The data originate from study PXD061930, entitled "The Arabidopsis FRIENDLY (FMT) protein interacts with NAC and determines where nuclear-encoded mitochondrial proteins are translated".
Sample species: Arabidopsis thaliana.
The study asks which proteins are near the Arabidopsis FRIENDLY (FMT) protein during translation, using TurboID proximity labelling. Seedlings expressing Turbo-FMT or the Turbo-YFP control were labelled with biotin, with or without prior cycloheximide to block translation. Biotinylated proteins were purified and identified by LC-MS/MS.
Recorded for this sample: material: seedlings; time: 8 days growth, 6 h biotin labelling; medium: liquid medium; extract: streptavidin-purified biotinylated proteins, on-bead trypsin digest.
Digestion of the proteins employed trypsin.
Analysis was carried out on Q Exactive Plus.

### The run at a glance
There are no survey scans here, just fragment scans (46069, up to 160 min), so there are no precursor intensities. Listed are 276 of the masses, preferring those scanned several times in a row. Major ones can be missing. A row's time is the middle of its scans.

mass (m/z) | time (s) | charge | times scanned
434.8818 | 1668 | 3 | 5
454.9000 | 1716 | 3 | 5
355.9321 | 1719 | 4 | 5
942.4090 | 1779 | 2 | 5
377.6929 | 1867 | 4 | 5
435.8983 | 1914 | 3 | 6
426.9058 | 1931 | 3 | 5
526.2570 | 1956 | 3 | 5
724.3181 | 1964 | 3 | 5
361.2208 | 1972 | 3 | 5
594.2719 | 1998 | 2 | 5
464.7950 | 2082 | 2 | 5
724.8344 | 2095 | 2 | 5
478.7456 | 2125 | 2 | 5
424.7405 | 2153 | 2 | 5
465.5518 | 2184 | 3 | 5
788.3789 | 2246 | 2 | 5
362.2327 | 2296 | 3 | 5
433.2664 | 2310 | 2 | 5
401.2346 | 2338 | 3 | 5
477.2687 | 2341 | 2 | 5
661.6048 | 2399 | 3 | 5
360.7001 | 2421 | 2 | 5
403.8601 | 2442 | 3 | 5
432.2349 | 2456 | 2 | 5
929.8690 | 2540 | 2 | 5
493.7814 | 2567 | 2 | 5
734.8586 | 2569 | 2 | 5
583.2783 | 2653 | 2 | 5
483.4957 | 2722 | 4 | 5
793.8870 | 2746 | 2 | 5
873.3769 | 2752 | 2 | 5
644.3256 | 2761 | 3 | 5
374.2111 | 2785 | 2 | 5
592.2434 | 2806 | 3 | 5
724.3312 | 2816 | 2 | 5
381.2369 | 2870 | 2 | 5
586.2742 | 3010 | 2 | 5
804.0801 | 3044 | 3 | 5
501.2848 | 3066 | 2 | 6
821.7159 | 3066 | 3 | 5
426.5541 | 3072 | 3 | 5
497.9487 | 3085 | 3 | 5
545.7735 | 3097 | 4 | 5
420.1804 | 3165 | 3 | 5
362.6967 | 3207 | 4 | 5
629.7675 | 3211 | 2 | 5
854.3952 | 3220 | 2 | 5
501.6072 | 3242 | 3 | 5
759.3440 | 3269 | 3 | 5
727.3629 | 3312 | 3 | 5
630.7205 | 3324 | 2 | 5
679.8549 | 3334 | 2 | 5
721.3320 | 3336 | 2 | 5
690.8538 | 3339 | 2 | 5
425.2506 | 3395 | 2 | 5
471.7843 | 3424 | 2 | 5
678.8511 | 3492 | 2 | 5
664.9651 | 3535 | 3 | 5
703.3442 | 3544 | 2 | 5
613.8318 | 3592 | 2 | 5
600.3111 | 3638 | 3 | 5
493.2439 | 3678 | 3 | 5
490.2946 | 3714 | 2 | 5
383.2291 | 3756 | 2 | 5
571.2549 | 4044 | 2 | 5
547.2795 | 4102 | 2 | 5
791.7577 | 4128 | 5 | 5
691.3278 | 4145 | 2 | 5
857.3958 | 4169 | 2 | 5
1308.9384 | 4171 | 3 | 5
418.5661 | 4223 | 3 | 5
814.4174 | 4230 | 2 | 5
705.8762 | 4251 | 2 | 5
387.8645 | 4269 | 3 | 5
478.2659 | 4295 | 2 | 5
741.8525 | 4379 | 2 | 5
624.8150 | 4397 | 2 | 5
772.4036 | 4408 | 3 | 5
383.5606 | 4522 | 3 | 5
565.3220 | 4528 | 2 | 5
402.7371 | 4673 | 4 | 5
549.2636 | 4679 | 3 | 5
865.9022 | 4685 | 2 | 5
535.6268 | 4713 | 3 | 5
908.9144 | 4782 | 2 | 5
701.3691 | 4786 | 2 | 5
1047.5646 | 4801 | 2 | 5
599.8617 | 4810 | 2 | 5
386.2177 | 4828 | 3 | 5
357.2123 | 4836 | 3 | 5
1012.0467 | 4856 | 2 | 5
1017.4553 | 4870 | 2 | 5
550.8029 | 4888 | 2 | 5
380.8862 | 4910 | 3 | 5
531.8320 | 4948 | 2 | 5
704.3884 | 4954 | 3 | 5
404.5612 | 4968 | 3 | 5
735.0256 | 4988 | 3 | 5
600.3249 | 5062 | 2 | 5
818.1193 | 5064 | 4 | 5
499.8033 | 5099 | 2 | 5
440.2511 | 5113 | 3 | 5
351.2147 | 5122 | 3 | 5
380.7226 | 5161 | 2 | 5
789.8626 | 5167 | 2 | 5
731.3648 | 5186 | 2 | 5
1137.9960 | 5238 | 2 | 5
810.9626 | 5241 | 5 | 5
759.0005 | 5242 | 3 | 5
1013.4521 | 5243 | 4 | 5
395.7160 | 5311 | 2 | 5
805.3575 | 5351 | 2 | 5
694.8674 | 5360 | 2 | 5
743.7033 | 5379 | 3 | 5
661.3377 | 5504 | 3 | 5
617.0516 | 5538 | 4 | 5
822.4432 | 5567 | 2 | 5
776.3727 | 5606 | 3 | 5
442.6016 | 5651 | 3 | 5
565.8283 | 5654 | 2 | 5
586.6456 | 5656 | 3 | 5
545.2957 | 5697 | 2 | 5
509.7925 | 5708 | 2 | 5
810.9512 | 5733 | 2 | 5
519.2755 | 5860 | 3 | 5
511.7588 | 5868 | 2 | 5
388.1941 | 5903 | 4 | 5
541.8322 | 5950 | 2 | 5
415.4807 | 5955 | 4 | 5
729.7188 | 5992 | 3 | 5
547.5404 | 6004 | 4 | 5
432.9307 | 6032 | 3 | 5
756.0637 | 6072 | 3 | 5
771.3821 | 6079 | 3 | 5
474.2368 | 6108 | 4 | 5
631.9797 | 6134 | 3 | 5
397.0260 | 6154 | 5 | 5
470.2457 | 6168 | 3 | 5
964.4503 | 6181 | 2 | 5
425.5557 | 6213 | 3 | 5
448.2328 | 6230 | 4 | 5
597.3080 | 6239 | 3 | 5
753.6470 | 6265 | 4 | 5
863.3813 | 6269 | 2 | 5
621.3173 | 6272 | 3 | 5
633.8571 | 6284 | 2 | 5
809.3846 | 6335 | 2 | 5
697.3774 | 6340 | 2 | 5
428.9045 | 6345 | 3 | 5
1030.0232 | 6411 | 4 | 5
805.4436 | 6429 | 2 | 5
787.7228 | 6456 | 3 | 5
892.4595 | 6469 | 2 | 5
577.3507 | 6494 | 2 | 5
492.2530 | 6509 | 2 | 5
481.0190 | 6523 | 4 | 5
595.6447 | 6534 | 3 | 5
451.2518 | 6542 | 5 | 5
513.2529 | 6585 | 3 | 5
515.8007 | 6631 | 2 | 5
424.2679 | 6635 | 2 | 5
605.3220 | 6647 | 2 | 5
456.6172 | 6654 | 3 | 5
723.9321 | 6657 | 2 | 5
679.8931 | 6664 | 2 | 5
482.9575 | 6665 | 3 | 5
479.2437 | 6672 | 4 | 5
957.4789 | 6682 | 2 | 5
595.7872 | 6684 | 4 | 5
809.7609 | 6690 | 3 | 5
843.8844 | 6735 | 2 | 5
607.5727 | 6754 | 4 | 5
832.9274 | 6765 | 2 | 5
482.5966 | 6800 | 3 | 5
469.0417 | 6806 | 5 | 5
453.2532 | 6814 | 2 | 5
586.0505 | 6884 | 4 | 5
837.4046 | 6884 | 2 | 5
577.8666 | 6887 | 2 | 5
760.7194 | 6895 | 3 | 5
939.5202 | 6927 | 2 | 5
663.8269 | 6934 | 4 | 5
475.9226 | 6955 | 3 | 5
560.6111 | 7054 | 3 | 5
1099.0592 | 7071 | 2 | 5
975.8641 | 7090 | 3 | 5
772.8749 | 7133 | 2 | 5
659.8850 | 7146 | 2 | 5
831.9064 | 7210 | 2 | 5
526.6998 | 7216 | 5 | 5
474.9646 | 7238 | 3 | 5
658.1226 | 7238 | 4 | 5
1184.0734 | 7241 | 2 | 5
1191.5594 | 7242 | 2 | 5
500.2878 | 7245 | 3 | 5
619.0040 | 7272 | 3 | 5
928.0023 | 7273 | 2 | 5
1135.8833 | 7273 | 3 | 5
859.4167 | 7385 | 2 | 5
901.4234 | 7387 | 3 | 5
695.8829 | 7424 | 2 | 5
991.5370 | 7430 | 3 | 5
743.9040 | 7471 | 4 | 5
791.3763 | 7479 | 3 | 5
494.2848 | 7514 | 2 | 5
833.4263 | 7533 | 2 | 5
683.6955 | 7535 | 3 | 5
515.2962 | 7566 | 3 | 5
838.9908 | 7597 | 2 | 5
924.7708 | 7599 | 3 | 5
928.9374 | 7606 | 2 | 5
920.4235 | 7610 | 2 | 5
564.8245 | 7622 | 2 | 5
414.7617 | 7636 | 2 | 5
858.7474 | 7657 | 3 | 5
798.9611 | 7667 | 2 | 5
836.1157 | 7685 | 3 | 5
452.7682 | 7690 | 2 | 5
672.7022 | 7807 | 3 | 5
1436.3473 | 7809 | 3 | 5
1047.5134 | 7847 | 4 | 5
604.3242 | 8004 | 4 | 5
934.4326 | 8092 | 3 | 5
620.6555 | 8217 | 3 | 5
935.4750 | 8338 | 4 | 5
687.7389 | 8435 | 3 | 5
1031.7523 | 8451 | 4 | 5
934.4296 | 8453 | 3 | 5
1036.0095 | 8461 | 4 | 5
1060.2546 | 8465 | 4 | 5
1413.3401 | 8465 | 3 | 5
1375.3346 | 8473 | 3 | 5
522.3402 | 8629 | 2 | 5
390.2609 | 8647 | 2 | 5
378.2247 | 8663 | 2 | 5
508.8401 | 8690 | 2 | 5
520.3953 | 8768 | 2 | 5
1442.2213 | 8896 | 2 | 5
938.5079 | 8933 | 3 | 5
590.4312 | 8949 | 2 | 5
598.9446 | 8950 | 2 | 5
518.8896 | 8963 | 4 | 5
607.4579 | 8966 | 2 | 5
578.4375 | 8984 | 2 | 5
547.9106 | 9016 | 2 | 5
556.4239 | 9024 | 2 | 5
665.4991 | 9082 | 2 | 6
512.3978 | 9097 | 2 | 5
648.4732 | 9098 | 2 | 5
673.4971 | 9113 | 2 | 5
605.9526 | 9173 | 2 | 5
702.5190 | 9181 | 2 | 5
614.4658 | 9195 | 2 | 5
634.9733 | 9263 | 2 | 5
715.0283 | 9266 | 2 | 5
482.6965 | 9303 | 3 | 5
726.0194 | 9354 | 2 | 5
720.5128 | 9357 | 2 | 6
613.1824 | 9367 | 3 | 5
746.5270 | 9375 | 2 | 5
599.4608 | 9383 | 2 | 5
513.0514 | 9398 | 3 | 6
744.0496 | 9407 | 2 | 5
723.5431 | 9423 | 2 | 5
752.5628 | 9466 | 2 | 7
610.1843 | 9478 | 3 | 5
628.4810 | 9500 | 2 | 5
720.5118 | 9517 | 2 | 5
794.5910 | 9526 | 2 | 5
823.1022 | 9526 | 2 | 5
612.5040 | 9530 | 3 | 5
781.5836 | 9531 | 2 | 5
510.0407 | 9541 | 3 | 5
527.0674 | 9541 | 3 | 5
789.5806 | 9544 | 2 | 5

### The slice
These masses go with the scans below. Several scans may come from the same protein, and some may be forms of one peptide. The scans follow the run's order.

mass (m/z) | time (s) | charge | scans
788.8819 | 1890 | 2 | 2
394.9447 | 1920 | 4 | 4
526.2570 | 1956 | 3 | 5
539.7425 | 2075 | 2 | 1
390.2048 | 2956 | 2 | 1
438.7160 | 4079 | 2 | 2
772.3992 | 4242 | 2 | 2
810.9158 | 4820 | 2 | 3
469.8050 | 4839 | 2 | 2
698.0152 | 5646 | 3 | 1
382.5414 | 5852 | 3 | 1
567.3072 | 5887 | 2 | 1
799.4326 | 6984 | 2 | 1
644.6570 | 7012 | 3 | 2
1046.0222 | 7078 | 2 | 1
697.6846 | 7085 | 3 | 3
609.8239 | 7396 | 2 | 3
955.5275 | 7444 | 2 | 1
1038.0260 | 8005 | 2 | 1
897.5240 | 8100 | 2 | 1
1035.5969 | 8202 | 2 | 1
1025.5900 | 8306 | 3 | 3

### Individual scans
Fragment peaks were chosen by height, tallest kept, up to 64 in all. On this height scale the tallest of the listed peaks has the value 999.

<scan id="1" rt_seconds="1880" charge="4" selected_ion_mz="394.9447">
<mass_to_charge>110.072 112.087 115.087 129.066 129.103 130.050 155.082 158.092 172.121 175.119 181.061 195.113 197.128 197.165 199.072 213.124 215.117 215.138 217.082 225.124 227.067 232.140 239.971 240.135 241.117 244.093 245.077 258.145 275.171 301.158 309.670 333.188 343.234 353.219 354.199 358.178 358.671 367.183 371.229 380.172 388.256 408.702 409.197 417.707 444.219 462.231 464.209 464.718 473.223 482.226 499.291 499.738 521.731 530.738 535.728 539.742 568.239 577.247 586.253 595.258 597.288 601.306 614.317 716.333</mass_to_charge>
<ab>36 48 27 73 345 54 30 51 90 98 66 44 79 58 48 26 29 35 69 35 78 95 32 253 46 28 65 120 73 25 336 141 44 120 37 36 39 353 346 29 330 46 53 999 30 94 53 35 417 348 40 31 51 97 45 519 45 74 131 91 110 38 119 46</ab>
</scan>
Match: KEIQDETDRETGR
Match confidence: 0.99
Source protein: Phragmoplastin DRP1A (DRP1A, P42697)
Marked peaks: R-NH3 immonium (112.087) | y1-NH3 (158.092) | y1 (175.119) | TD-H2O internal (199.072) | y2-NH3 (215.117) | TD internal (217.082) | DE-H2O internal (227.067) | y2 (232.140) | b2-H2O (240.135) | b2-NH3 (241.117) | QD internal (244.093) | DE internal (245.077) | b2 (258.145) | y5-NH3++ (301.158) | y5++ (309.670) | y3 (333.188) | a3 (343.234) | b3-H2O (353.219) | b3-NH3 (354.199) | y6-H2O++ (358.178) | y6-NH3++ (358.671) | y6++ (367.183) | b3 (371.229) | y7-H2O++ (408.702) | y7-NH3++ (409.197) | y7++ (417.707) | y4-H2O (444.219) | y4 (462.231) | y8-H2O++ (473.223) | y8++ (482.226) | b4 (499.291) | y9-H2O++ (530.738) | y9++ (539.742) | y10-NH3++ (595.258) | b5-NH3 (597.288) | y5-NH3 (601.306) | b5 (614.317) | y6-NH3 (716.333)

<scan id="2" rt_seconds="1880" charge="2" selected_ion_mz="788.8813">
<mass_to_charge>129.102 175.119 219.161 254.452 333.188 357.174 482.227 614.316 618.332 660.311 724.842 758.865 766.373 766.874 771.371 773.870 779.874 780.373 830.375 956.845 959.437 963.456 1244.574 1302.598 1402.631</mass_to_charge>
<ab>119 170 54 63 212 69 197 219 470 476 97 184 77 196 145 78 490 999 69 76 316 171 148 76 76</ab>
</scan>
Same neutral mass as scan 1, in a different charge state and at about the same time. Recurring here: that scan's b5, y1, y3 and y8++.
Match: KEIQDETDRETGR
Match confidence: 0.99
Source protein: Phragmoplastin DRP1A (DRP1A, P42697)
Marked peaks: y1 (175.119) | y3 (333.188) | IQD internal (357.174) | y8++ (482.227) | b5 (614.316) | y5 (618.332) | y11++ (660.311) | y12++ (724.842) | p-H2O++ (779.874) | p-NH3++ (780.373) | b8 (959.437) | y8 (963.456) | b10 (1244.574) | y11-NH3 (1302.598) | b12 (1402.631)

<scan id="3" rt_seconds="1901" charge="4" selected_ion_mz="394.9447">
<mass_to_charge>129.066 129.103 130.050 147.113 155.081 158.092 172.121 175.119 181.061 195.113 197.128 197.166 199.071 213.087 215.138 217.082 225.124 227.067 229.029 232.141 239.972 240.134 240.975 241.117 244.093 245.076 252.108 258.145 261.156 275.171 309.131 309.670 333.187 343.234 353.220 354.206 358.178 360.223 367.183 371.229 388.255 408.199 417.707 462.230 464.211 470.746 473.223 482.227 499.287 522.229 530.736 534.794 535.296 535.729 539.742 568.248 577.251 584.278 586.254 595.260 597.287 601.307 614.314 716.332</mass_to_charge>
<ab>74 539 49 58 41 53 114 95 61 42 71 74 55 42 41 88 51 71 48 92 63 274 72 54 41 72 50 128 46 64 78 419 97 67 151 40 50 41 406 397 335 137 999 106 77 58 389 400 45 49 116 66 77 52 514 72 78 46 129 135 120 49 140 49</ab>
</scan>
Same precursor as scan 1 and at about the same time. Recurring here: scan 1's y2, y3, y4, y5++, y6++, y7++, y8++ and y9++.
Match: KEIQDETDRETGR
Match confidence: 0.99
Source protein: Phragmoplastin DRP1A (DRP1A, P42697)
Marked peaks: y1-NH3 (158.092) | y1 (175.119) | TD-H2O internal (199.071) | TD internal (217.082) | DE-H2O internal (227.067) | y2 (232.141) | b2-H2O (240.134) | b2-NH3 (241.117) | QD internal (244.093) | DE internal (245.076) | b2 (258.145) | y5++ (309.670) | y3 (333.187) | a3 (343.234) | b3-H2O (353.220) | b3-NH3 (354.206) | y6-H2O++ (358.178) | y6++ (367.183) | b3 (371.229) | y7++ (417.707) | y4 (462.230) | y8-H2O++ (473.223) | y8++ (482.227) | b4 (499.287) | y9-H2O++ (530.736) | y9++ (539.742) | y10-NH3++ (595.260) | b5-NH3 (597.287) | y5-NH3 (601.307) | b5 (614.314) | y6-NH3 (716.332)

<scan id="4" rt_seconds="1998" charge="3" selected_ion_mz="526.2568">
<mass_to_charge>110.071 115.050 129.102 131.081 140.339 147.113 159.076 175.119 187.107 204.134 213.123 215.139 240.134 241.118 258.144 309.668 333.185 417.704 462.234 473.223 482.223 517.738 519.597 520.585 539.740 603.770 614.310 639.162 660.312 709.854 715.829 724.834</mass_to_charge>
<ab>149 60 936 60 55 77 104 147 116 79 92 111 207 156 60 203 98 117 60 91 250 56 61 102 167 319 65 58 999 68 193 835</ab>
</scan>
The same neutral mass as scan 2, at another charge, but 2 min later. The peaks in common include scan 2's b5, y1, y3, y8++, y11++ and y12++.
Match: KEIQDETDRETGR
Match confidence: 0.99
Source protein: Phragmoplastin DRP1A (DRP1A, P42697)
Marked peaks: TG-CO internal (131.081) | TG internal (159.076) | y1 (175.119) | b2-H2O (240.134) | b2-NH3 (241.118) | b2 (258.144) | y5++ (309.668) | y3 (333.185) | y7++ (417.704) | y4 (462.234) | y8-H2O++ (473.223) | y8++ (482.223) | p-NH3+++ (520.585) | y9++ (539.740) | y10++ (603.770) | b5 (614.310) | y11++ (660.312) | y12-H2O++ (715.829) | y12++ (724.834)

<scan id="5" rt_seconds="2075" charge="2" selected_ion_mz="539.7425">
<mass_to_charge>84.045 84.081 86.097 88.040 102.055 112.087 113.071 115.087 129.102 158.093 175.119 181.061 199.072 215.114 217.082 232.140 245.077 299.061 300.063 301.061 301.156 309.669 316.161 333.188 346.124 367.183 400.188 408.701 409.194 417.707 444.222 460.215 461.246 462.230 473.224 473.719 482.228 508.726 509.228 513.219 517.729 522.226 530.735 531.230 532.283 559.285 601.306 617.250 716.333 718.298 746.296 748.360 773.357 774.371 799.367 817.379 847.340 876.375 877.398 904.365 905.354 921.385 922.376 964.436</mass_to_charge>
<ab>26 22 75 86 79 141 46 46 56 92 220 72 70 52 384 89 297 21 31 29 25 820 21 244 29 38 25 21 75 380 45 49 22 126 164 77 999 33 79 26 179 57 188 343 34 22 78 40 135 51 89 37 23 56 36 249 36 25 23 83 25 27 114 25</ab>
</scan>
Relative to scan 2, this peptide measures about 498.28 Da lighter. The peaks in common include scan 2's y1, y3 and y8++. Moved by the same mass: that scan's b10 to 746.296 (b6 here), b12 to 904.365 (b8 here).
Match: DETDRETGR
Match confidence: 0.99
Source protein: Phragmoplastin DRP1A (DRP1A, P42697) (or a close relative)
Marked peaks: E-H2O immonium (84.045) | a1 (88.040) | E immonium (102.055) | R-NH3 immonium (112.087) | y1-NH3 (158.093) | y1 (175.119) | y2-NH3 (215.114) | a2 (217.082) | y2 (232.140) | b2 (245.077) | y5-NH3++ (301.156) | y5++ (309.669) | y3-NH3 (316.161) | y3 (333.188) | b3 (346.124) | y6++ (367.183) | y7-H2O++ (408.701) | y7-NH3++ (409.194) | y7++ (417.707) | y4-H2O (444.222) | y4 (462.230) | y8-H2O++ (473.224) | y8-NH3++ (473.719) | y8++ (482.228) | p-H2O++ (530.735) | p-NH3++ (531.230) | y5-NH3 (601.306) | b5 (617.250) | y6-NH3 (716.333) | a6 (718.298) | b6 (746.296) | y7-NH3 (817.379) | b7 (847.340) | a8 (876.375) | b8 (904.365)

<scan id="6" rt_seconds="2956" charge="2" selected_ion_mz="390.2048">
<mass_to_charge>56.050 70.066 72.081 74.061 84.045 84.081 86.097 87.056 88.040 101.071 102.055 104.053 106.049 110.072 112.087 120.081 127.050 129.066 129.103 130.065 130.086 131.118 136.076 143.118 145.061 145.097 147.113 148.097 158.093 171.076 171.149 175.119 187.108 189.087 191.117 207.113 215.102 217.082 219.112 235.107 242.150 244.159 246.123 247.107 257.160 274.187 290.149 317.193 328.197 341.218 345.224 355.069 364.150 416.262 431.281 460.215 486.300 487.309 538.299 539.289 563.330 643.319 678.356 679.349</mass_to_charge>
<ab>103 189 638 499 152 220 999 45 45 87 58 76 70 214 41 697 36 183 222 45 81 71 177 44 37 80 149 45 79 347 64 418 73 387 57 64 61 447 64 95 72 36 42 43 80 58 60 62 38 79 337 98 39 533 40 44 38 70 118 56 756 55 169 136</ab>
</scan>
Match: TDFAAVR
Match confidence: 0.99
Source protein: Phragmoplastin DRP1A (DRP1A, P42697) (or a close relative)
Marked peaks: V immonium (72.081) | a1 (74.061) | D immonium (88.040) | R-NH3 immonium (112.087) | F immonium (120.081) | y1-NH3 (158.093) | y1 (175.119) | a2 (189.087) | FA-CO internal (191.117) | b2 (217.082) | FA internal (219.112) | AAV internal (242.150) | y2-NH3 (257.160) | y2 (274.187) | FAA internal (290.149) | y3-NH3 (328.197) | y3 (345.224) | b3 (364.150) | y4 (416.262) | y5 (563.330) | y6 (678.356)

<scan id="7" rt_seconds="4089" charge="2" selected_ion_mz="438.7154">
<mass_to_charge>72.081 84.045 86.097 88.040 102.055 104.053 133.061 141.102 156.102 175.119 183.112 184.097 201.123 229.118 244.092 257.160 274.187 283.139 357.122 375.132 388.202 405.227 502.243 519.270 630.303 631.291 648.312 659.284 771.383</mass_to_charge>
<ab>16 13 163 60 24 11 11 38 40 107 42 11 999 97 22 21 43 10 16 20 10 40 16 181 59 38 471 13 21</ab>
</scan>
Match: DIENMVR
Match confidence: 0.99
Source protein: Phragmoplastin DRP1A (DRP1A, P42697) (or a close relative)
Marked peaks: V immonium (72.081) | E-H2O immonium (84.045) | L/I immonium (86.097) | a1 (88.040) | E immonium (102.055) | M immonium (104.053) | y1 (175.119) | a2 (201.123) | b2 (229.118) | EN internal (244.092) | y2-NH3 (257.160) | y2 (274.187) | ENM-H2O internal (357.122) | ENM internal (375.132) | y3-NH3 (388.202) | y3 (405.227) | y4-NH3 (502.243) | y4 (519.270) | y5-H2O (630.303) | y5-NH3 (631.291) | y5 (648.312)

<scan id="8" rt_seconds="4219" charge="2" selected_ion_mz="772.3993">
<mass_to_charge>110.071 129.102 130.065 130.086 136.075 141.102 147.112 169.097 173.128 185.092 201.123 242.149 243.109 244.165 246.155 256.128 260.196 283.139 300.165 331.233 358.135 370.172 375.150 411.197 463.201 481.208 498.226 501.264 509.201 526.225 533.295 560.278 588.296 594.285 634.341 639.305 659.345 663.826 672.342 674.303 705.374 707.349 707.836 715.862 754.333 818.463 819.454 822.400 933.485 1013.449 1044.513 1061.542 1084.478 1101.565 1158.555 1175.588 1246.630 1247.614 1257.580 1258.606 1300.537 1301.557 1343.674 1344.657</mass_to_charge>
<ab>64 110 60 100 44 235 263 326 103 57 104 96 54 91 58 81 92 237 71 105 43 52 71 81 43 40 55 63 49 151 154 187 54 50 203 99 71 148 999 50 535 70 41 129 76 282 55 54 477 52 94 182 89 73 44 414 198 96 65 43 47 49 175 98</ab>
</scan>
Match: ISPANQDLATSDAIK
Match confidence: 0.50
Other contenders: ISPANQDIATSDAIK (0.50)
The sequence fits with Ile and with Leu.
Source protein: Phragmoplastin DRP1A (DRP1A, P42697) (or a close relative)
Marked peaks, taking the likeliest candidate: y1-H2O (129.102) | y1-NH3 (130.086) | PA-CO internal (141.102) | y1 (147.112) | PA internal (169.097) | a2 (173.128) | SP internal (185.092) | b2 (201.123) | NQ internal (243.109) | SPA internal (256.128) | y2 (260.196) | PAN internal (283.139) | y3 (331.233) | NQD internal (358.135) | SPAN internal (370.172) | ATSD internal (375.150) | PANQ internal (411.197) | PANQD internal (526.225) | y5 (533.295) | y11++ (588.296) | b6-NH3 (594.285) | y6 (634.341) | PANQDL internal (639.305) | y13-NH3++ (663.826) | y13++ (672.342) | y7 (705.374) | y14-NH3++ (707.349) | y14++ (715.862) | y8 (818.463) | b8-NH3 (822.400) | y9 (933.485) | y10-NH3 (1044.513) | y10 (1061.542) | y11-NH3 (1158.555) | y11 (1175.588) | y12 (1246.630) | y13 (1343.674)

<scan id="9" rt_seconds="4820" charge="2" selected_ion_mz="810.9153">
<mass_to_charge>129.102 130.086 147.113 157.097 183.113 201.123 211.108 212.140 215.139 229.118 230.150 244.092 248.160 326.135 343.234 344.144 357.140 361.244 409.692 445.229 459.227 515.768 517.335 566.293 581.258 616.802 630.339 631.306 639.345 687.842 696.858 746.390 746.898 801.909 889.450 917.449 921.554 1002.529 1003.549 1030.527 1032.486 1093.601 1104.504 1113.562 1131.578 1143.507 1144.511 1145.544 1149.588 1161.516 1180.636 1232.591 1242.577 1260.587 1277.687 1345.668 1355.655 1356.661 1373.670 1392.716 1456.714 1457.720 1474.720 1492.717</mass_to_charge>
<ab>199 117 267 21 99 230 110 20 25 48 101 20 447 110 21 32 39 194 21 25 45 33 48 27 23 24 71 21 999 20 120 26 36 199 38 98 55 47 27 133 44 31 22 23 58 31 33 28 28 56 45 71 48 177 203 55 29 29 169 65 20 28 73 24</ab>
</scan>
Match: EVDPSGDRTFGVLTK
Match confidence: 0.99
Source protein: Phragmoplastin DRP1A (DRP1A, P42697)
Marked peaks: y1-H2O (129.102) | y1-NH3 (130.086) | y1 (147.113) | GV internal (157.097) | a2 (201.123) | b2-H2O (211.108) | LT internal (215.139) | b2 (229.118) | y2-H2O (230.150) | y2 (248.160) | b3-H2O (326.135) | y3-H2O (343.234) | b3 (344.144) | DPSG internal (357.140) | y3 (361.244) | y5 (517.335) | b11++ (581.258) | y12-H2O++ (630.339) | y12++ (639.345) | y13++ (696.858) | y14++ (746.390) | y14++ iso1 (746.898) | p-H2O++ (801.909) | y8 (921.554) | y10 (1093.601) | b10 (1104.504) | b11-H2O (1143.507) | b11-H2O iso1 (1144.511) | b11 (1161.516) | y11 (1180.636) | a12 (1232.591) | b12-H2O (1242.577) | b12 (1260.587) | y12 (1277.687) | a13 (1345.668) | b13-H2O (1355.655) | b13-H2O iso1 (1356.661) | b13 (1373.670) | y13 (1392.716) | b14-H2O (1456.714) | b14-H2O iso1 (1457.720) | b14 (1474.720)

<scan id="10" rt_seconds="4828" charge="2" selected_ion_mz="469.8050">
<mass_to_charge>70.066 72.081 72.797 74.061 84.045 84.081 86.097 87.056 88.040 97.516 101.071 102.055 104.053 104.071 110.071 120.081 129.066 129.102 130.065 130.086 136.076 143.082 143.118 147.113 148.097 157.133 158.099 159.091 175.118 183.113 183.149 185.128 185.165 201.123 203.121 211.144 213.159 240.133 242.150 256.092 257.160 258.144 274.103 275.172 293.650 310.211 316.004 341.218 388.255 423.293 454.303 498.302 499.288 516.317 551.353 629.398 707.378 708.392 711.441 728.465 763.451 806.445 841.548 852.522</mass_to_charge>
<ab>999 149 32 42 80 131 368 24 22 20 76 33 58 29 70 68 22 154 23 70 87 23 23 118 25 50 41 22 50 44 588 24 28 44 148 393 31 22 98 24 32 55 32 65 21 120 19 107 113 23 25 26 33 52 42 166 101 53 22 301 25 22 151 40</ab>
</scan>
Match: PLVLQLQK
Match confidence: 0.99
Source protein: Phragmoplastin DRP1A (DRP1A, P42697)
Marked peaks: P immonium (70.066) | V immonium (72.081) | Q-NH3 immonium (84.045) | K-NH3 immonium (84.081) | L/I immonium (86.097) | Q immonium (101.071) | y1-H2O (129.102) | y1-NH3 (130.086) | y1 (147.113) | a2 (183.149) | LV-CO internal (185.165) | b2 (211.144) | LV internal (213.159) | LQ internal (242.150) | y2-H2O (257.160) | y2-NH3 (258.144) | y2 (275.172) | b3 (310.211) | VLQ internal (341.218) | y3 (388.255) | b4 (423.293) | LVLQ internal (454.303) | y4-H2O (498.302) | y4-NH3 (499.288) | y4 (516.317) | b5 (551.353) | y5 (629.398) | y6-NH3 (711.441) | y6 (728.465) | y7 (841.548)

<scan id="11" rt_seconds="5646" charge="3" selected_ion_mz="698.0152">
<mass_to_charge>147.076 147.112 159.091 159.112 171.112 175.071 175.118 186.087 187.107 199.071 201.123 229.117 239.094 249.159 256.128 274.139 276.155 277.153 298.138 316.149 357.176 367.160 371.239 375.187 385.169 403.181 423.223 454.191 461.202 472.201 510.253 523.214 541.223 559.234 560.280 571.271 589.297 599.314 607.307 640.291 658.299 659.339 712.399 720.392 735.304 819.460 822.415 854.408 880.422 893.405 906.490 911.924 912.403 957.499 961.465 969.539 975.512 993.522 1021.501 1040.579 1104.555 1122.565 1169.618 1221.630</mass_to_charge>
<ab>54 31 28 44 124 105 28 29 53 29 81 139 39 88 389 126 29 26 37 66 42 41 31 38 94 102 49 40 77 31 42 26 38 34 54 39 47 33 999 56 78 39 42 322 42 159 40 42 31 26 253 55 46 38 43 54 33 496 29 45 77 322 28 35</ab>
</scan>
Match: VAVDGQSDSIVKDIEN(+0.98)M(+15.99)VR
Match confidence: 0.60
Source protein: Phragmoplastin DRP1A (DRP1A, P42697), if the peptide is right
Marked peaks: b2 (171.112) | y1 (175.118) | b7-NH3 (640.291) | y15-CH4SO++ (822.415) | y15++ (854.408) | y7 (893.405) | y16++ (911.924) | y8-CH4SO (957.499) | y17++ (961.465) | y8 (1021.501)

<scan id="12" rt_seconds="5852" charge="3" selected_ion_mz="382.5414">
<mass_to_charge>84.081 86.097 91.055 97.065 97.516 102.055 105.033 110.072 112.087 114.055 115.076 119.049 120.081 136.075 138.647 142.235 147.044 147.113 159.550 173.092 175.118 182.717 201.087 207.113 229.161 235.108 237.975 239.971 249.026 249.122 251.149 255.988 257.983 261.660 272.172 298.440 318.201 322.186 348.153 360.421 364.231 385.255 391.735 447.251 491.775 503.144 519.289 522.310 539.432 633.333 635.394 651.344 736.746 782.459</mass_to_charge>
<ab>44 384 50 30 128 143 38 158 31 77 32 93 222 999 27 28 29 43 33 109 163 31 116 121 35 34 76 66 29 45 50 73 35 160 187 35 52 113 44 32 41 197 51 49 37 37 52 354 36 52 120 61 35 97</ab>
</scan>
Match: YAEFLHLPR
Match confidence: 0.99
Source protein: Phragmoplastin DRP1A (DRP1A, P42697)
Marked peaks: L/I immonium (86.097) | E immonium (102.055) | H immonium (110.072) | R-NH3 immonium (112.087) | F immonium (120.081) | Y immonium (136.075) | AE-CO internal (173.092) | y1 (175.118) | AE internal (201.087) | a2 (207.113) | b2 (235.108) | LH internal (251.149) | y4++ (261.660) | y2 (272.172) | y5++ (318.201) | AEF internal (348.153) | LHL internal (364.231) | y3 (385.255) | y6++ (391.735) | y7-H2O++ (447.251) | y8++ (491.775) | y4 (522.310) | y5 (635.394) | y6 (782.459)

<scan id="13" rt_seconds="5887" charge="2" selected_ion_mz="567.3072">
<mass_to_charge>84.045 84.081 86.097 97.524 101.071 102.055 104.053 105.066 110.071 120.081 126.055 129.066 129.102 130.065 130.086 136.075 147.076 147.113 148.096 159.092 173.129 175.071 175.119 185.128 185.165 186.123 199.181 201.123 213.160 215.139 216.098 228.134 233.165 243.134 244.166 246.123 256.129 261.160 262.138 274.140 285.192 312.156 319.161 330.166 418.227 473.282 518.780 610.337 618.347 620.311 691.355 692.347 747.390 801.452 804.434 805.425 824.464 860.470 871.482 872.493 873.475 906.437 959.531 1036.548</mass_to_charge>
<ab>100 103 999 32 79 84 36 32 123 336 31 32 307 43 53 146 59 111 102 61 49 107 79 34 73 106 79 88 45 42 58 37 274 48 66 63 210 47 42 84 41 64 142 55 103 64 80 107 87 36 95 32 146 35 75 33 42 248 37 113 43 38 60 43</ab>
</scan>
Match: SSVLESIVGKD
Match confidence: 0.99
Source protein: Phragmoplastin DRP1A (DRP1A, P42697)
Marked peaks: E-H2O immonium (84.045) | K-NH3 immonium (84.081) | L/I immonium (86.097) | E immonium (102.055) | a2 (147.076) | b2 (175.071) | b3-H2O (256.129) | y2 (262.138) | b3 (274.140) | VGK internal (285.192) | LES-H2O internal (312.156) | y3 (319.161) | LES internal (330.166) | y4 (418.227) | y6 (618.347) | y7 (747.390) | y8 (860.470) | y9 (959.531)

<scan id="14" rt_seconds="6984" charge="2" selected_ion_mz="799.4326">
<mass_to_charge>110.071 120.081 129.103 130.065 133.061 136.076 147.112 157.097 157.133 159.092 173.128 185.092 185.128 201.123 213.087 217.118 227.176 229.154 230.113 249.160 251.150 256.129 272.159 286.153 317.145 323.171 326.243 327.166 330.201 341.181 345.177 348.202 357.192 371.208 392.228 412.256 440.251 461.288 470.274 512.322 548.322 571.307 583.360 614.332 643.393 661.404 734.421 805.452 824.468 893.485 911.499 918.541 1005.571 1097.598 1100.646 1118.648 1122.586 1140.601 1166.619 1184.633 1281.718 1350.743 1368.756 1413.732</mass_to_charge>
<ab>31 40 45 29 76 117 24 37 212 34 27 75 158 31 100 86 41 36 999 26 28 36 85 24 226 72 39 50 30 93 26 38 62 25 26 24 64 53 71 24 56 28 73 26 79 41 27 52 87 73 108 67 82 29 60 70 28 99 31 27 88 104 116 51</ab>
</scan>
Match: AISSVPIHLSIYSPN
Match confidence: 0.99
Source protein: Phragmoplastin DRP1A (DRP1A, P42697)
Marked peaks: H immonium (110.071) | y1 (133.061) | Y immonium (136.076) | SP-CO internal (157.097) | a2 (157.133) | IS-CO internal (173.128) | SP internal (185.092) | b2 (185.128) | IS internal (201.123) | y2-NH3 (213.087) | y2 (230.113) | IH internal (251.150) | b3 (272.159) | y3 (317.145) | b4-H2O (341.181) | PIH internal (348.202) | b5-H2O (440.251) | PIHL internal (461.288) | PIHLS internal (548.322) | PIHLSI internal (661.404) | b8 (805.452) | b9 (918.541) | b10 (1005.571) | b11-H2O (1100.646) | b11 (1118.648) | y10-H2O (1122.586) | y10 (1140.601) | b12 (1281.718) | b13-H2O (1350.743) | b13 (1368.756) | y13 (1413.732)

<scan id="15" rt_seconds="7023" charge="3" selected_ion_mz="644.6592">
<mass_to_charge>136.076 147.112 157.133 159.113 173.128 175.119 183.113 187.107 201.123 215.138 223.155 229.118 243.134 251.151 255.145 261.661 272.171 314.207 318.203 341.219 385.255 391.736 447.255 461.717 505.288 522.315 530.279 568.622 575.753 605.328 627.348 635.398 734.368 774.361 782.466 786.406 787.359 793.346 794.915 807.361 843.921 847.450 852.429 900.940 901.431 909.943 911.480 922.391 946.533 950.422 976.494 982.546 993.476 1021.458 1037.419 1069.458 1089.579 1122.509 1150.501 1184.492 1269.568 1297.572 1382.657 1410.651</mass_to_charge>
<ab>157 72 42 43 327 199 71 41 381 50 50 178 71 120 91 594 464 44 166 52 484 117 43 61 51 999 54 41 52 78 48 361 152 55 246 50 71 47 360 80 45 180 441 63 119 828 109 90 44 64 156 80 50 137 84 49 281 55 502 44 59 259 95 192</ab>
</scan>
Against scan 12, this peptide measures about 786.35 Da heavier. The peaks in common include scan 12's y2, y3, y4, y4++, y5, y5++, y6 and y6++. Shifted by that mass: that scan's b2 to 1021.458 (b9 here).
Match: IDDGTREYAEFLHLPR
Match confidence: 0.99
Source protein: Phragmoplastin DRP1A (DRP1A, P42697)
Marked peaks: Y immonium (136.076) | y1 (175.119) | a2 (201.123) | LH-CO internal (223.155) | b2 (229.118) | LH internal (251.151) | y2-NH3 (255.145) | y4++ (261.661) | y2 (272.171) | y5++ (318.203) | y3 (385.255) | y6++ (391.736) | y7-H2O++ (447.255) | y4-NH3 (505.288) | y4 (522.315) | y13+++ (530.279) | y14+++ (568.622) | b10++ (575.753) | y5 (635.398) | b13++ (774.361) | y6 (782.466) | y13-NH3++ (786.406) | b7 (787.359) | y13++ (794.915) | y14-NH3++ (843.921) | y14++ (852.429) | y15-H2O++ (900.940) | y15-NH3++ (901.431) | y15++ (909.943) | b8 (950.422) | y8 (982.546) | b9 (1021.458) | a10 (1122.509) | b10 (1150.501) | a11 (1269.568) | b11 (1297.572) | a12 (1382.657) | b12 (1410.651)

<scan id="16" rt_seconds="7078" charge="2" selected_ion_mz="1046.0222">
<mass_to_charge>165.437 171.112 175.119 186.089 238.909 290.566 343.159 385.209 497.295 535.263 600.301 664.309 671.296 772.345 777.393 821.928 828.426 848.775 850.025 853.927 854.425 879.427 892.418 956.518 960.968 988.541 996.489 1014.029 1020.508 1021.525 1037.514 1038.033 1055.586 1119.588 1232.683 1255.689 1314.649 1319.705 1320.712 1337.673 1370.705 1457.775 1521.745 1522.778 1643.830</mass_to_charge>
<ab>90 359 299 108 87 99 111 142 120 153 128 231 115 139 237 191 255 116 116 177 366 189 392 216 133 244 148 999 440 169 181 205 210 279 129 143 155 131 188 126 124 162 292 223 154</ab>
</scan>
Match: VAVDGQSDSIVKDIENM(+15.99)VR
Match confidence: 0.99
Source protein: Phragmoplastin DRP1A (DRP1A, P42697)
Marked peaks: b2 (171.112) | y1 (175.119) | GQ internal (186.089) | AVDG internal (343.159) | b4 (385.209) | y4 (535.263) | y5 (664.309) | b8 (772.345) | y6 (777.393) | y15-CH4SO++ (821.928) | y7-CH4SO (828.426) | y15++ (853.927) | y7 (892.418) | y8-CH4SO (956.518) | y17++ (960.968) | y18++ (996.489) | p-CH4SO++ (1014.029) | y8 (1020.508) | p-NH3++ (1037.514) | y9-CH4SO (1055.586) | y9 (1119.588) | y10 (1232.683) | b13 (1314.649) | y11 (1319.705) | y11 iso1 (1320.712) | y13 (1521.745)

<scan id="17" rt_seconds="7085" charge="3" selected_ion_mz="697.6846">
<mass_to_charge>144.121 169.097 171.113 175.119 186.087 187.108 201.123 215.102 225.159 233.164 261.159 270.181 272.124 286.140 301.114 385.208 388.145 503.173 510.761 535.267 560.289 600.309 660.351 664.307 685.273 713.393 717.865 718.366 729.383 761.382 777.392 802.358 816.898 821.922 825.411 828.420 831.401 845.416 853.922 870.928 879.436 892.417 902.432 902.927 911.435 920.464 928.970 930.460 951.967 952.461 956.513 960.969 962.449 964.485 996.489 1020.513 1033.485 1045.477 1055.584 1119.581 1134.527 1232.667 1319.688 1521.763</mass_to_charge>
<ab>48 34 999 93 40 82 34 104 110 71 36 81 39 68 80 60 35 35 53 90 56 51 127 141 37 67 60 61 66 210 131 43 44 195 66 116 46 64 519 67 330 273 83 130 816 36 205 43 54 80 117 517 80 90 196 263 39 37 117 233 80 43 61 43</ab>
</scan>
The same neutral mass as scan 16, at another charge and at about the same time. Shared peaks include that scan's y8, y9, y10, y11, y13, y15++, y17++ and y18++.
Match: VAVDGQSDSIVKDIENM(+15.99)VR
Match confidence: 0.99
Source protein: Phragmoplastin DRP1A (DRP1A, P42697)
Marked peaks: b2 (171.113) | y1 (175.119) | GQ internal (186.087) | VD-CO internal (187.108) | SI internal (201.123) | VD internal (215.102) | b3 (270.181) | VDG internal (272.124) | AVD internal (286.140) | DGQ internal (301.114) | b4 (385.208) | DGQS internal (388.145) | y8++ (510.761) | y4 (535.267) | y9++ (560.289) | y5-CH4SO (600.309) | y11++ (660.351) | y5 (664.307) | y6-CH4SO (713.393) | y12++ (717.865) | y12++ iso1 (718.366) | y13-CH4SO++ (729.383) | y13++ (761.382) | y6 (777.392) | y14-NH3++ (816.898) | y15-CH4SO++ (821.922) | y14++ (825.411) | y7-CH4SO (828.420) | y15-NH3++ (845.416) | y15++ (853.922) | y16-CH4SO++ (879.436) | y7 (892.417) | y16-H2O++ (902.432) | y16-NH3++ (902.927) | y16++ (911.435) | y17-CH4SO++ (928.970) | y17-H2O++ (951.967) | y17-NH3++ (952.461) | y8-CH4SO (956.513) | y17++ (960.969) | y18-CH4SO++ (964.485) | y18++ (996.489) | y8 (1020.513) | y9-CH4SO (1055.584) | y9 (1119.581) | y10 (1232.667) | y11 (1319.688) | y13 (1521.763)

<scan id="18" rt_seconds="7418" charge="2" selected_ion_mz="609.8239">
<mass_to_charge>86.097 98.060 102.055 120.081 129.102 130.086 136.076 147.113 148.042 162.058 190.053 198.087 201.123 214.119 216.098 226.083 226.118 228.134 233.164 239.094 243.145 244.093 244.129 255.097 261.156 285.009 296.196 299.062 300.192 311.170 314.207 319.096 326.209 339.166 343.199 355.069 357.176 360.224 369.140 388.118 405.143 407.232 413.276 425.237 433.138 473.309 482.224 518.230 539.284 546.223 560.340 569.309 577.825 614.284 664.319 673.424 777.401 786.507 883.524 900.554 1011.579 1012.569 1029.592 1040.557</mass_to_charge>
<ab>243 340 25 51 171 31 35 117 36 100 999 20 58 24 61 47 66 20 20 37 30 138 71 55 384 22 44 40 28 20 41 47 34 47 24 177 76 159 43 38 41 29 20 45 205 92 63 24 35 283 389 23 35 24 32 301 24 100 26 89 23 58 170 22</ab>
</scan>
Match: (+42.01)-M(+15.99)ENLISLVNK
Match confidence: 0.99
Source protein: Phragmoplastin DRP1A (DRP1A, P42697)
Marked peaks: L/I immonium (86.097) | E immonium (102.055) | y1-H2O (129.102) | y1-NH3 (130.086) | y1 (147.113) | a1 (162.058) | b1 (190.053) | IS internal (201.123) | VN internal (214.119) | EN-CO internal (216.098) | EN-H2O internal (226.083) | NL internal (228.134) | y2-H2O (243.145) | EN internal (244.093) | y2-NH3 (244.129) | b2-CH4SO (255.097) | y2 (261.156) | LIS-H2O internal (296.196) | SLV internal (300.192) | LIS internal (314.207) | b2 (319.096) | ENL-H2O internal (339.166) | y3-NH3 (343.199) | ENL internal (357.176) | y3 (360.224) | b3-CH4SO (369.140) | a3 (405.143) | ISLV internal (413.276) | b3 (433.138) | y4 (473.309) | b4-CH4SO (482.224) | a4 (518.230) | b4 (546.223) | y5 (560.340) | p-CH4SO++ (577.825) | y6 (673.424) | y7 (786.507) | y8-NH3 (883.524) | y8 (900.554) | y9-H2O (1011.579) | y9-NH3 (1012.569) | y9 (1029.592)

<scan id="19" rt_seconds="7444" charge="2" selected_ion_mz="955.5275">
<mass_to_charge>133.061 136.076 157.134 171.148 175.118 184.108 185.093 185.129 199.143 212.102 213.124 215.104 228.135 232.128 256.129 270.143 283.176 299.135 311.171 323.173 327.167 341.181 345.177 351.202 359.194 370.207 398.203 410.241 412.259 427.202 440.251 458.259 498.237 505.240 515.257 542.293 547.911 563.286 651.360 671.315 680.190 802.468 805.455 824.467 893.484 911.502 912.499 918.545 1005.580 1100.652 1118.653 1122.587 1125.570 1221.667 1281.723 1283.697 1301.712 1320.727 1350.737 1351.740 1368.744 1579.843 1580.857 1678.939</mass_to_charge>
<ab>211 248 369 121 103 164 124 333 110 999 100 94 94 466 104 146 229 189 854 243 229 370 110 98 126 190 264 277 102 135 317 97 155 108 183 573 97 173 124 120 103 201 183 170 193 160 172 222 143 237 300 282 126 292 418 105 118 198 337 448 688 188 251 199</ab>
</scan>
Relative to scan 14, this peptide measures about 312.19 Da heavier. Recurring here: scan 14's b2, b8, b9, b10, b11, b12, b13 and y1. Shifted by that mass: that scan's y2 to 542.293 (y5 here).
Match: AISSVPIHLSIYSPNVVN
Match confidence: 0.99
Source protein: Phragmoplastin DRP1A (DRP1A, P42697)
Marked peaks: y1 (133.061) | Y immonium (136.076) | a2 (157.134) | VV-CO internal (171.148) | PN-CO internal (184.108) | SP internal (185.093) | b2 (185.129) | VV internal (199.143) | PN internal (212.102) | y2-NH3 (215.104) | y2 (232.128) | SPN internal (299.135) | PNV internal (311.171) | b4-H2O (341.181) | b4 (359.194) | SPNV internal (398.203) | PNVV internal (410.241) | b5-H2O (440.251) | b5 (458.259) | y5 (542.293) | b8 (805.455) | y17-NH3++ (911.502) | b9 (918.545) | b10 (1005.580) | b11-H2O (1100.652) | b11 (1118.653) | b12 (1281.723) | b13-H2O (1350.737) | b13-H2O iso1 (1351.740) | b13 (1368.744) | b15 (1579.843) | b15 iso1 (1580.857) | b16 (1678.939)

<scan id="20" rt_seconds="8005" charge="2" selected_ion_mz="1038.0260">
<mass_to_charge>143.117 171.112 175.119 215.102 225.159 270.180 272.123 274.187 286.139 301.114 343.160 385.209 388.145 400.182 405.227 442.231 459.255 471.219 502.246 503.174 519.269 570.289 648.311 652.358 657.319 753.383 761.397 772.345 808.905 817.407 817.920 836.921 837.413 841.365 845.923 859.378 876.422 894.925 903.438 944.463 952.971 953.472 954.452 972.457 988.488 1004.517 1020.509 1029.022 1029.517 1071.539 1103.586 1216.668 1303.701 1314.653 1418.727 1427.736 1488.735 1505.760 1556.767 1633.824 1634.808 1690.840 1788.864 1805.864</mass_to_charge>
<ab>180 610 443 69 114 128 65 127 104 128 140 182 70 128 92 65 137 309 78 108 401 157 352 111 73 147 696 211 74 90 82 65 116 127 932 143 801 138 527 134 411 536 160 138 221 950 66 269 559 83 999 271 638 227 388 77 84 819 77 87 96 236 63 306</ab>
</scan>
Compared with scan 16, this peptide measures about 15.99 Da lighter. The peaks in common include that scan's b2, b4, b8, b13 and y1. Shifted by that mass: that scan's y4 to 519.269, y5 to 648.311, y6 to 761.397, y7 to 876.422, y8 to 1004.517.
Match: VAVDGQSDSIVKDIENMVR
Match confidence: 0.99
Source protein: Phragmoplastin DRP1A (DRP1A, P42697)
Marked peaks: a2 (143.117) | b2 (171.112) | y1 (175.119) | VD internal (215.102) | b3 (270.180) | VDG internal (272.123) | y2 (274.187) | AVD internal (286.139) | DGQ internal (301.114) | AVDG internal (343.160) | b4 (385.209) | DGQS internal (388.145) | VDGQ internal (400.182) | y3 (405.227) | b5 (442.231) | y4-NH3 (502.246) | y4 (519.269) | b6 (570.289) | y5 (648.311) | y11++ (652.358) | b7 (657.319) | y13++ (753.383) | y6 (761.397) | b8 (772.345) | y14-NH3++ (808.905) | y14++ (817.407) | y15-H2O++ (836.921) | y15-NH3++ (837.413) | b9-H2O (841.365) | y15++ (845.923) | b9 (859.378) | y7 (876.422) | y16-NH3++ (894.925) | y16++ (903.438) | y17-NH3++ (944.463) | y17++ (952.971) | y17++ iso1 (953.472) | b10-H2O (954.452) | b10 (972.457) | y18++ (988.488) | y8 (1004.517) | p-H2O++ (1029.022) | p-NH3++ (1029.517) | y9 (1103.586) | y10 (1216.668) | y11 (1303.701) | b13 (1314.653) | y12 (1418.727) | b14 (1427.736) | y13-NH3 (1488.735) | y13 (1505.760) | b15 (1556.767) | y14 (1633.824) | y15 (1690.840) | y16 (1805.864)

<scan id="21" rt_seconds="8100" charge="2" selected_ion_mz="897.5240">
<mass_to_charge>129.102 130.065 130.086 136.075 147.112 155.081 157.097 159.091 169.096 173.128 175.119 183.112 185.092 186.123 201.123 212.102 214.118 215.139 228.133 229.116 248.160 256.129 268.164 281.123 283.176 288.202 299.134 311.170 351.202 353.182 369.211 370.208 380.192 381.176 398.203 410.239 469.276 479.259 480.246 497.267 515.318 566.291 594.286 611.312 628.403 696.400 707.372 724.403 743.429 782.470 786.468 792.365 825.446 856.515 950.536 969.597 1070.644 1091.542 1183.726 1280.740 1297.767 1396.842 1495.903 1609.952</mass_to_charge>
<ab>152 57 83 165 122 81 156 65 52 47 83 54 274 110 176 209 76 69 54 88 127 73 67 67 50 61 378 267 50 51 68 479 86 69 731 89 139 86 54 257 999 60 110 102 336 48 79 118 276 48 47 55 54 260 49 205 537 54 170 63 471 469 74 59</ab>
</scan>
Match: SPNVVNLTLIDLPGLTK
Match confidence: 0.99
Source protein: Phragmoplastin DRP1A (DRP1A, P42697) (or a close relative)
Marked peaks: y1-H2O (129.102) | y1-NH3 (130.086) | y1 (147.112) | PG internal (155.081) | a2 (157.097) | b2 (185.092) | NV-CO internal (186.123) | ID-CO internal (201.123) | PN internal (212.102) | NV internal (214.118) | LT internal (215.139) | NL internal (228.133) | ID internal (229.116) | y2 (248.160) | LPG internal (268.164) | b3-H2O (281.123) | b3 (299.134) | PNV internal (311.170) | PGLT internal (369.211) | a4 (370.208) | b4-H2O (380.192) | b4-NH3 (381.176) | b4 (398.203) | PNVV internal (410.239) | a5 (469.276) | b5-H2O (479.259) | b5-NH3 (480.246) | b5 (497.267) | y5 (515.318) | b6-NH3 (594.286) | b6 (611.312) | y6 (628.403) | a7 (696.400) | b7-NH3 (707.372) | b7 (724.403) | y7 (743.429) | b8 (825.446) | y8 (856.515) | y9 (969.597) | y10 (1070.644) | y11 (1183.726) | y12-NH3 (1280.740) | y12 (1297.767) | y13 (1396.842) | y14 (1495.903) | y15 (1609.952)

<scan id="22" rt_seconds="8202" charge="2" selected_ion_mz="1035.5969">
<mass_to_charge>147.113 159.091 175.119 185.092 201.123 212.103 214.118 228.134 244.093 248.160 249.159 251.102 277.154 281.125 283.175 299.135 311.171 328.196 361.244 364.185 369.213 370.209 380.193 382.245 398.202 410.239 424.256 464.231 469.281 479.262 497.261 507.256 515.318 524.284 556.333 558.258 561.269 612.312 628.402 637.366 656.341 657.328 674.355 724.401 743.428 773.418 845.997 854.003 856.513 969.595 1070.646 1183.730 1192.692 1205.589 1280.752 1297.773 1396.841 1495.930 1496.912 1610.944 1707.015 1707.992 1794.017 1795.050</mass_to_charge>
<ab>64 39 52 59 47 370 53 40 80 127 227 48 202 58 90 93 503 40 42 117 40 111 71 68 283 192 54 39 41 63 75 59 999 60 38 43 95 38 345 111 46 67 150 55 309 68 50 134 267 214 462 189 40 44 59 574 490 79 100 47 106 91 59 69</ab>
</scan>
Compared with scan 21, this peptide measures about 276.15 Da heavier. Shared peaks include that scan's y6, y7, y8, y9, y10, y11, y12 and y13. Shifted by that mass: scan 21's b4 to 674.355 (b6 here), b5 to 773.418 (b7 here).
Match: IYSPNVVNLTLIDLPGLTK
Match confidence: 0.99
Source protein: Phragmoplastin DRP1A (DRP1A, P42697) (or a close relative)
Marked peaks: y1 (147.113) | SP internal (185.092) | PN internal (212.103) | NV internal (214.118) | NL internal (228.134) | y2 (248.160) | a2 (249.159) | YS internal (251.102) | b2 (277.154) | SPN-H2O internal (281.125) | SPN internal (299.135) | PNV internal (311.171) | y3 (361.244) | b3 (364.185) | PGLT internal (369.213) | SPNV internal (398.202) | PNVV internal (410.239) | y5 (515.318) | PNVVN internal (524.284) | b5-NH3 (558.258) | y6 (628.402) | PNVVNL internal (637.366) | b6-H2O (656.341) | b6-NH3 (657.328) | b6 (674.355) | y7 (743.428) | b7 (773.418) | y16++ (854.003) | y8 (856.513) | y9 (969.595) | y10 (1070.646) | y11 (1183.730) | y12-NH3 (1280.752) | y12 (1297.773) | y13 (1396.841) | y16 (1707.015)

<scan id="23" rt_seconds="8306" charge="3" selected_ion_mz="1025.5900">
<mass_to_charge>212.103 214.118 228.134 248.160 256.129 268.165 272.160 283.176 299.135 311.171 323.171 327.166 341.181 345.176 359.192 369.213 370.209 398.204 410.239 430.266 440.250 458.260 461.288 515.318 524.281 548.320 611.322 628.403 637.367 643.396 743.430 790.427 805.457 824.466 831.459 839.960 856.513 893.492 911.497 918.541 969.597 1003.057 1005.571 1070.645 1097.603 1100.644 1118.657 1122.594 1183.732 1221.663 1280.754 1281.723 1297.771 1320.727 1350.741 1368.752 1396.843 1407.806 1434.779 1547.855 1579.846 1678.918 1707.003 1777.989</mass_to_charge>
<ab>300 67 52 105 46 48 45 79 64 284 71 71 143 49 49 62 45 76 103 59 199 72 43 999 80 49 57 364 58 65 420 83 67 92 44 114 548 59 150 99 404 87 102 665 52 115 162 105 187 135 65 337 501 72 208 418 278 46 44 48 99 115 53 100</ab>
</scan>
Compared with scan 22, this peptide measures about 1004.57 Da heavier. Recurring here: scan 22's y7, y8, y9, y10, y11, y12, y13 and y16. Moved by the same mass: scan 22's b2 to 1281.723 (b12 here), b3 to 1368.752 (b13 here), b6 to 1678.918 (b16 here), b7 to 1777.989 (b17 here).
Match: AISSVPIHLSIYSPNVVNLTLIDLPGLTK
Match confidence: 0.99
Source protein: Phragmoplastin DRP1A (DRP1A, P42697)
Marked peaks: PN internal (212.103) | NV internal (214.118) | NL internal (228.134) | y2 (248.160) | LPG internal (268.165) | b3 (272.160) | SPN internal (299.135) | PNV internal (311.171) | b4-H2O (341.181) | b4 (359.192) | PGLT internal (369.213) | SPNV internal (398.204) | PNVV internal (410.239) | a5 (430.266) | b5-H2O (440.250) | b5 (458.260) | PIHL internal (461.288) | y5 (515.318) | PNVVN internal (524.281) | PIHLS internal (548.320) | y6 (628.403) | PNVVNL internal (637.367) | y7 (743.430) | b15++ (790.427) | b8 (805.457) | b16++ (839.960) | y8 (856.513) | b9 (918.541) | y9 (969.597) | b19++ (1003.057) | b10 (1005.571) | y10 (1070.645) | b11-H2O (1100.644) | b11 (1118.657) | y11 (1183.732) | y12-NH3 (1280.754) | b12 (1281.723) | y12 (1297.771) | b25-NH3++ (1320.727) | b13-H2O (1350.741) | b13 (1368.752) | y13 (1396.843) | b15 (1579.846) | b16 (1678.918) | y16 (1707.003) | b17 (1777.989)

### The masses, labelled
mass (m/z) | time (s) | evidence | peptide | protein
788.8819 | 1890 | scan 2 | KEIQDETDRETGR | DRP1A
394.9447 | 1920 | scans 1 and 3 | KEIQDETDRETGR | DRP1A
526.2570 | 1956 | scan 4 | KEIQDETDRETGR | DRP1A
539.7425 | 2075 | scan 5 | DETDRETGR | DRP1A (or a close relative)
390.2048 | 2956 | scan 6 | TDFAAVR | DRP1A (or a close relative)
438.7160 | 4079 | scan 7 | DIENMVR | DRP1A (or a close relative)
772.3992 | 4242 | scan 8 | ISPANQDLATSDAIK (I or L uncertain) | DRP1A (or a close relative)
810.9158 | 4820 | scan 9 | EVDPSGDRTFGVLTK | DRP1A
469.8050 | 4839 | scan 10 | PLVLQLQK | DRP1A
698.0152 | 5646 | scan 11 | VAVDGQSDSIVKDIEN(+0.98)M(+15.99)VR (uncertain) | DRP1A, if the peptide is right
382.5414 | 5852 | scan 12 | YAEFLHLPR | DRP1A
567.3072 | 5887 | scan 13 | SSVLESIVGKD | DRP1A
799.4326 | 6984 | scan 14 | AISSVPIHLSIYSPN | DRP1A
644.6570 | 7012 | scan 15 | IDDGTREYAEFLHLPR | DRP1A
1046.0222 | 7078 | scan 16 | VAVDGQSDSIVKDIENM(+15.99)VR | DRP1A
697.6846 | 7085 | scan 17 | VAVDGQSDSIVKDIENM(+15.99)VR | DRP1A
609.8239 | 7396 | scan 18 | (+42.01)-M(+15.99)ENLISLVNK | DRP1A
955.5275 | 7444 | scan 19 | AISSVPIHLSIYSPNVVN | DRP1A
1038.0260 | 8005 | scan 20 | VAVDGQSDSIVKDIENMVR | DRP1A
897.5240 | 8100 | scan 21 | SPNVVNLTLIDLPGLTK | DRP1A (or a close relative)
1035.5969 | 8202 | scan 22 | IYSPNVVNLTLIDLPGLTK | DRP1A (or a close relative)
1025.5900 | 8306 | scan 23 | AISSVPIHLSIYSPNVVNLTLIDLPGLTK | DRP1A

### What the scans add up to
- Scans 1, 2, 3, 4, 5, 6, 7, 8, 9, 10, 12, 13, 14, 15, 16, 17, 18, 19, 20, 21, 22 and 23: 17 peptides of Phragmoplastin DRP1A (DRP1A, P42697). These scans cover residues 1-10, 48-58, 71-94, 98-117, 120-167, 180-194 and 198-212 of its 610 residues. 6 of the peptides could also come from a close relative. Scan 11 may belong here too.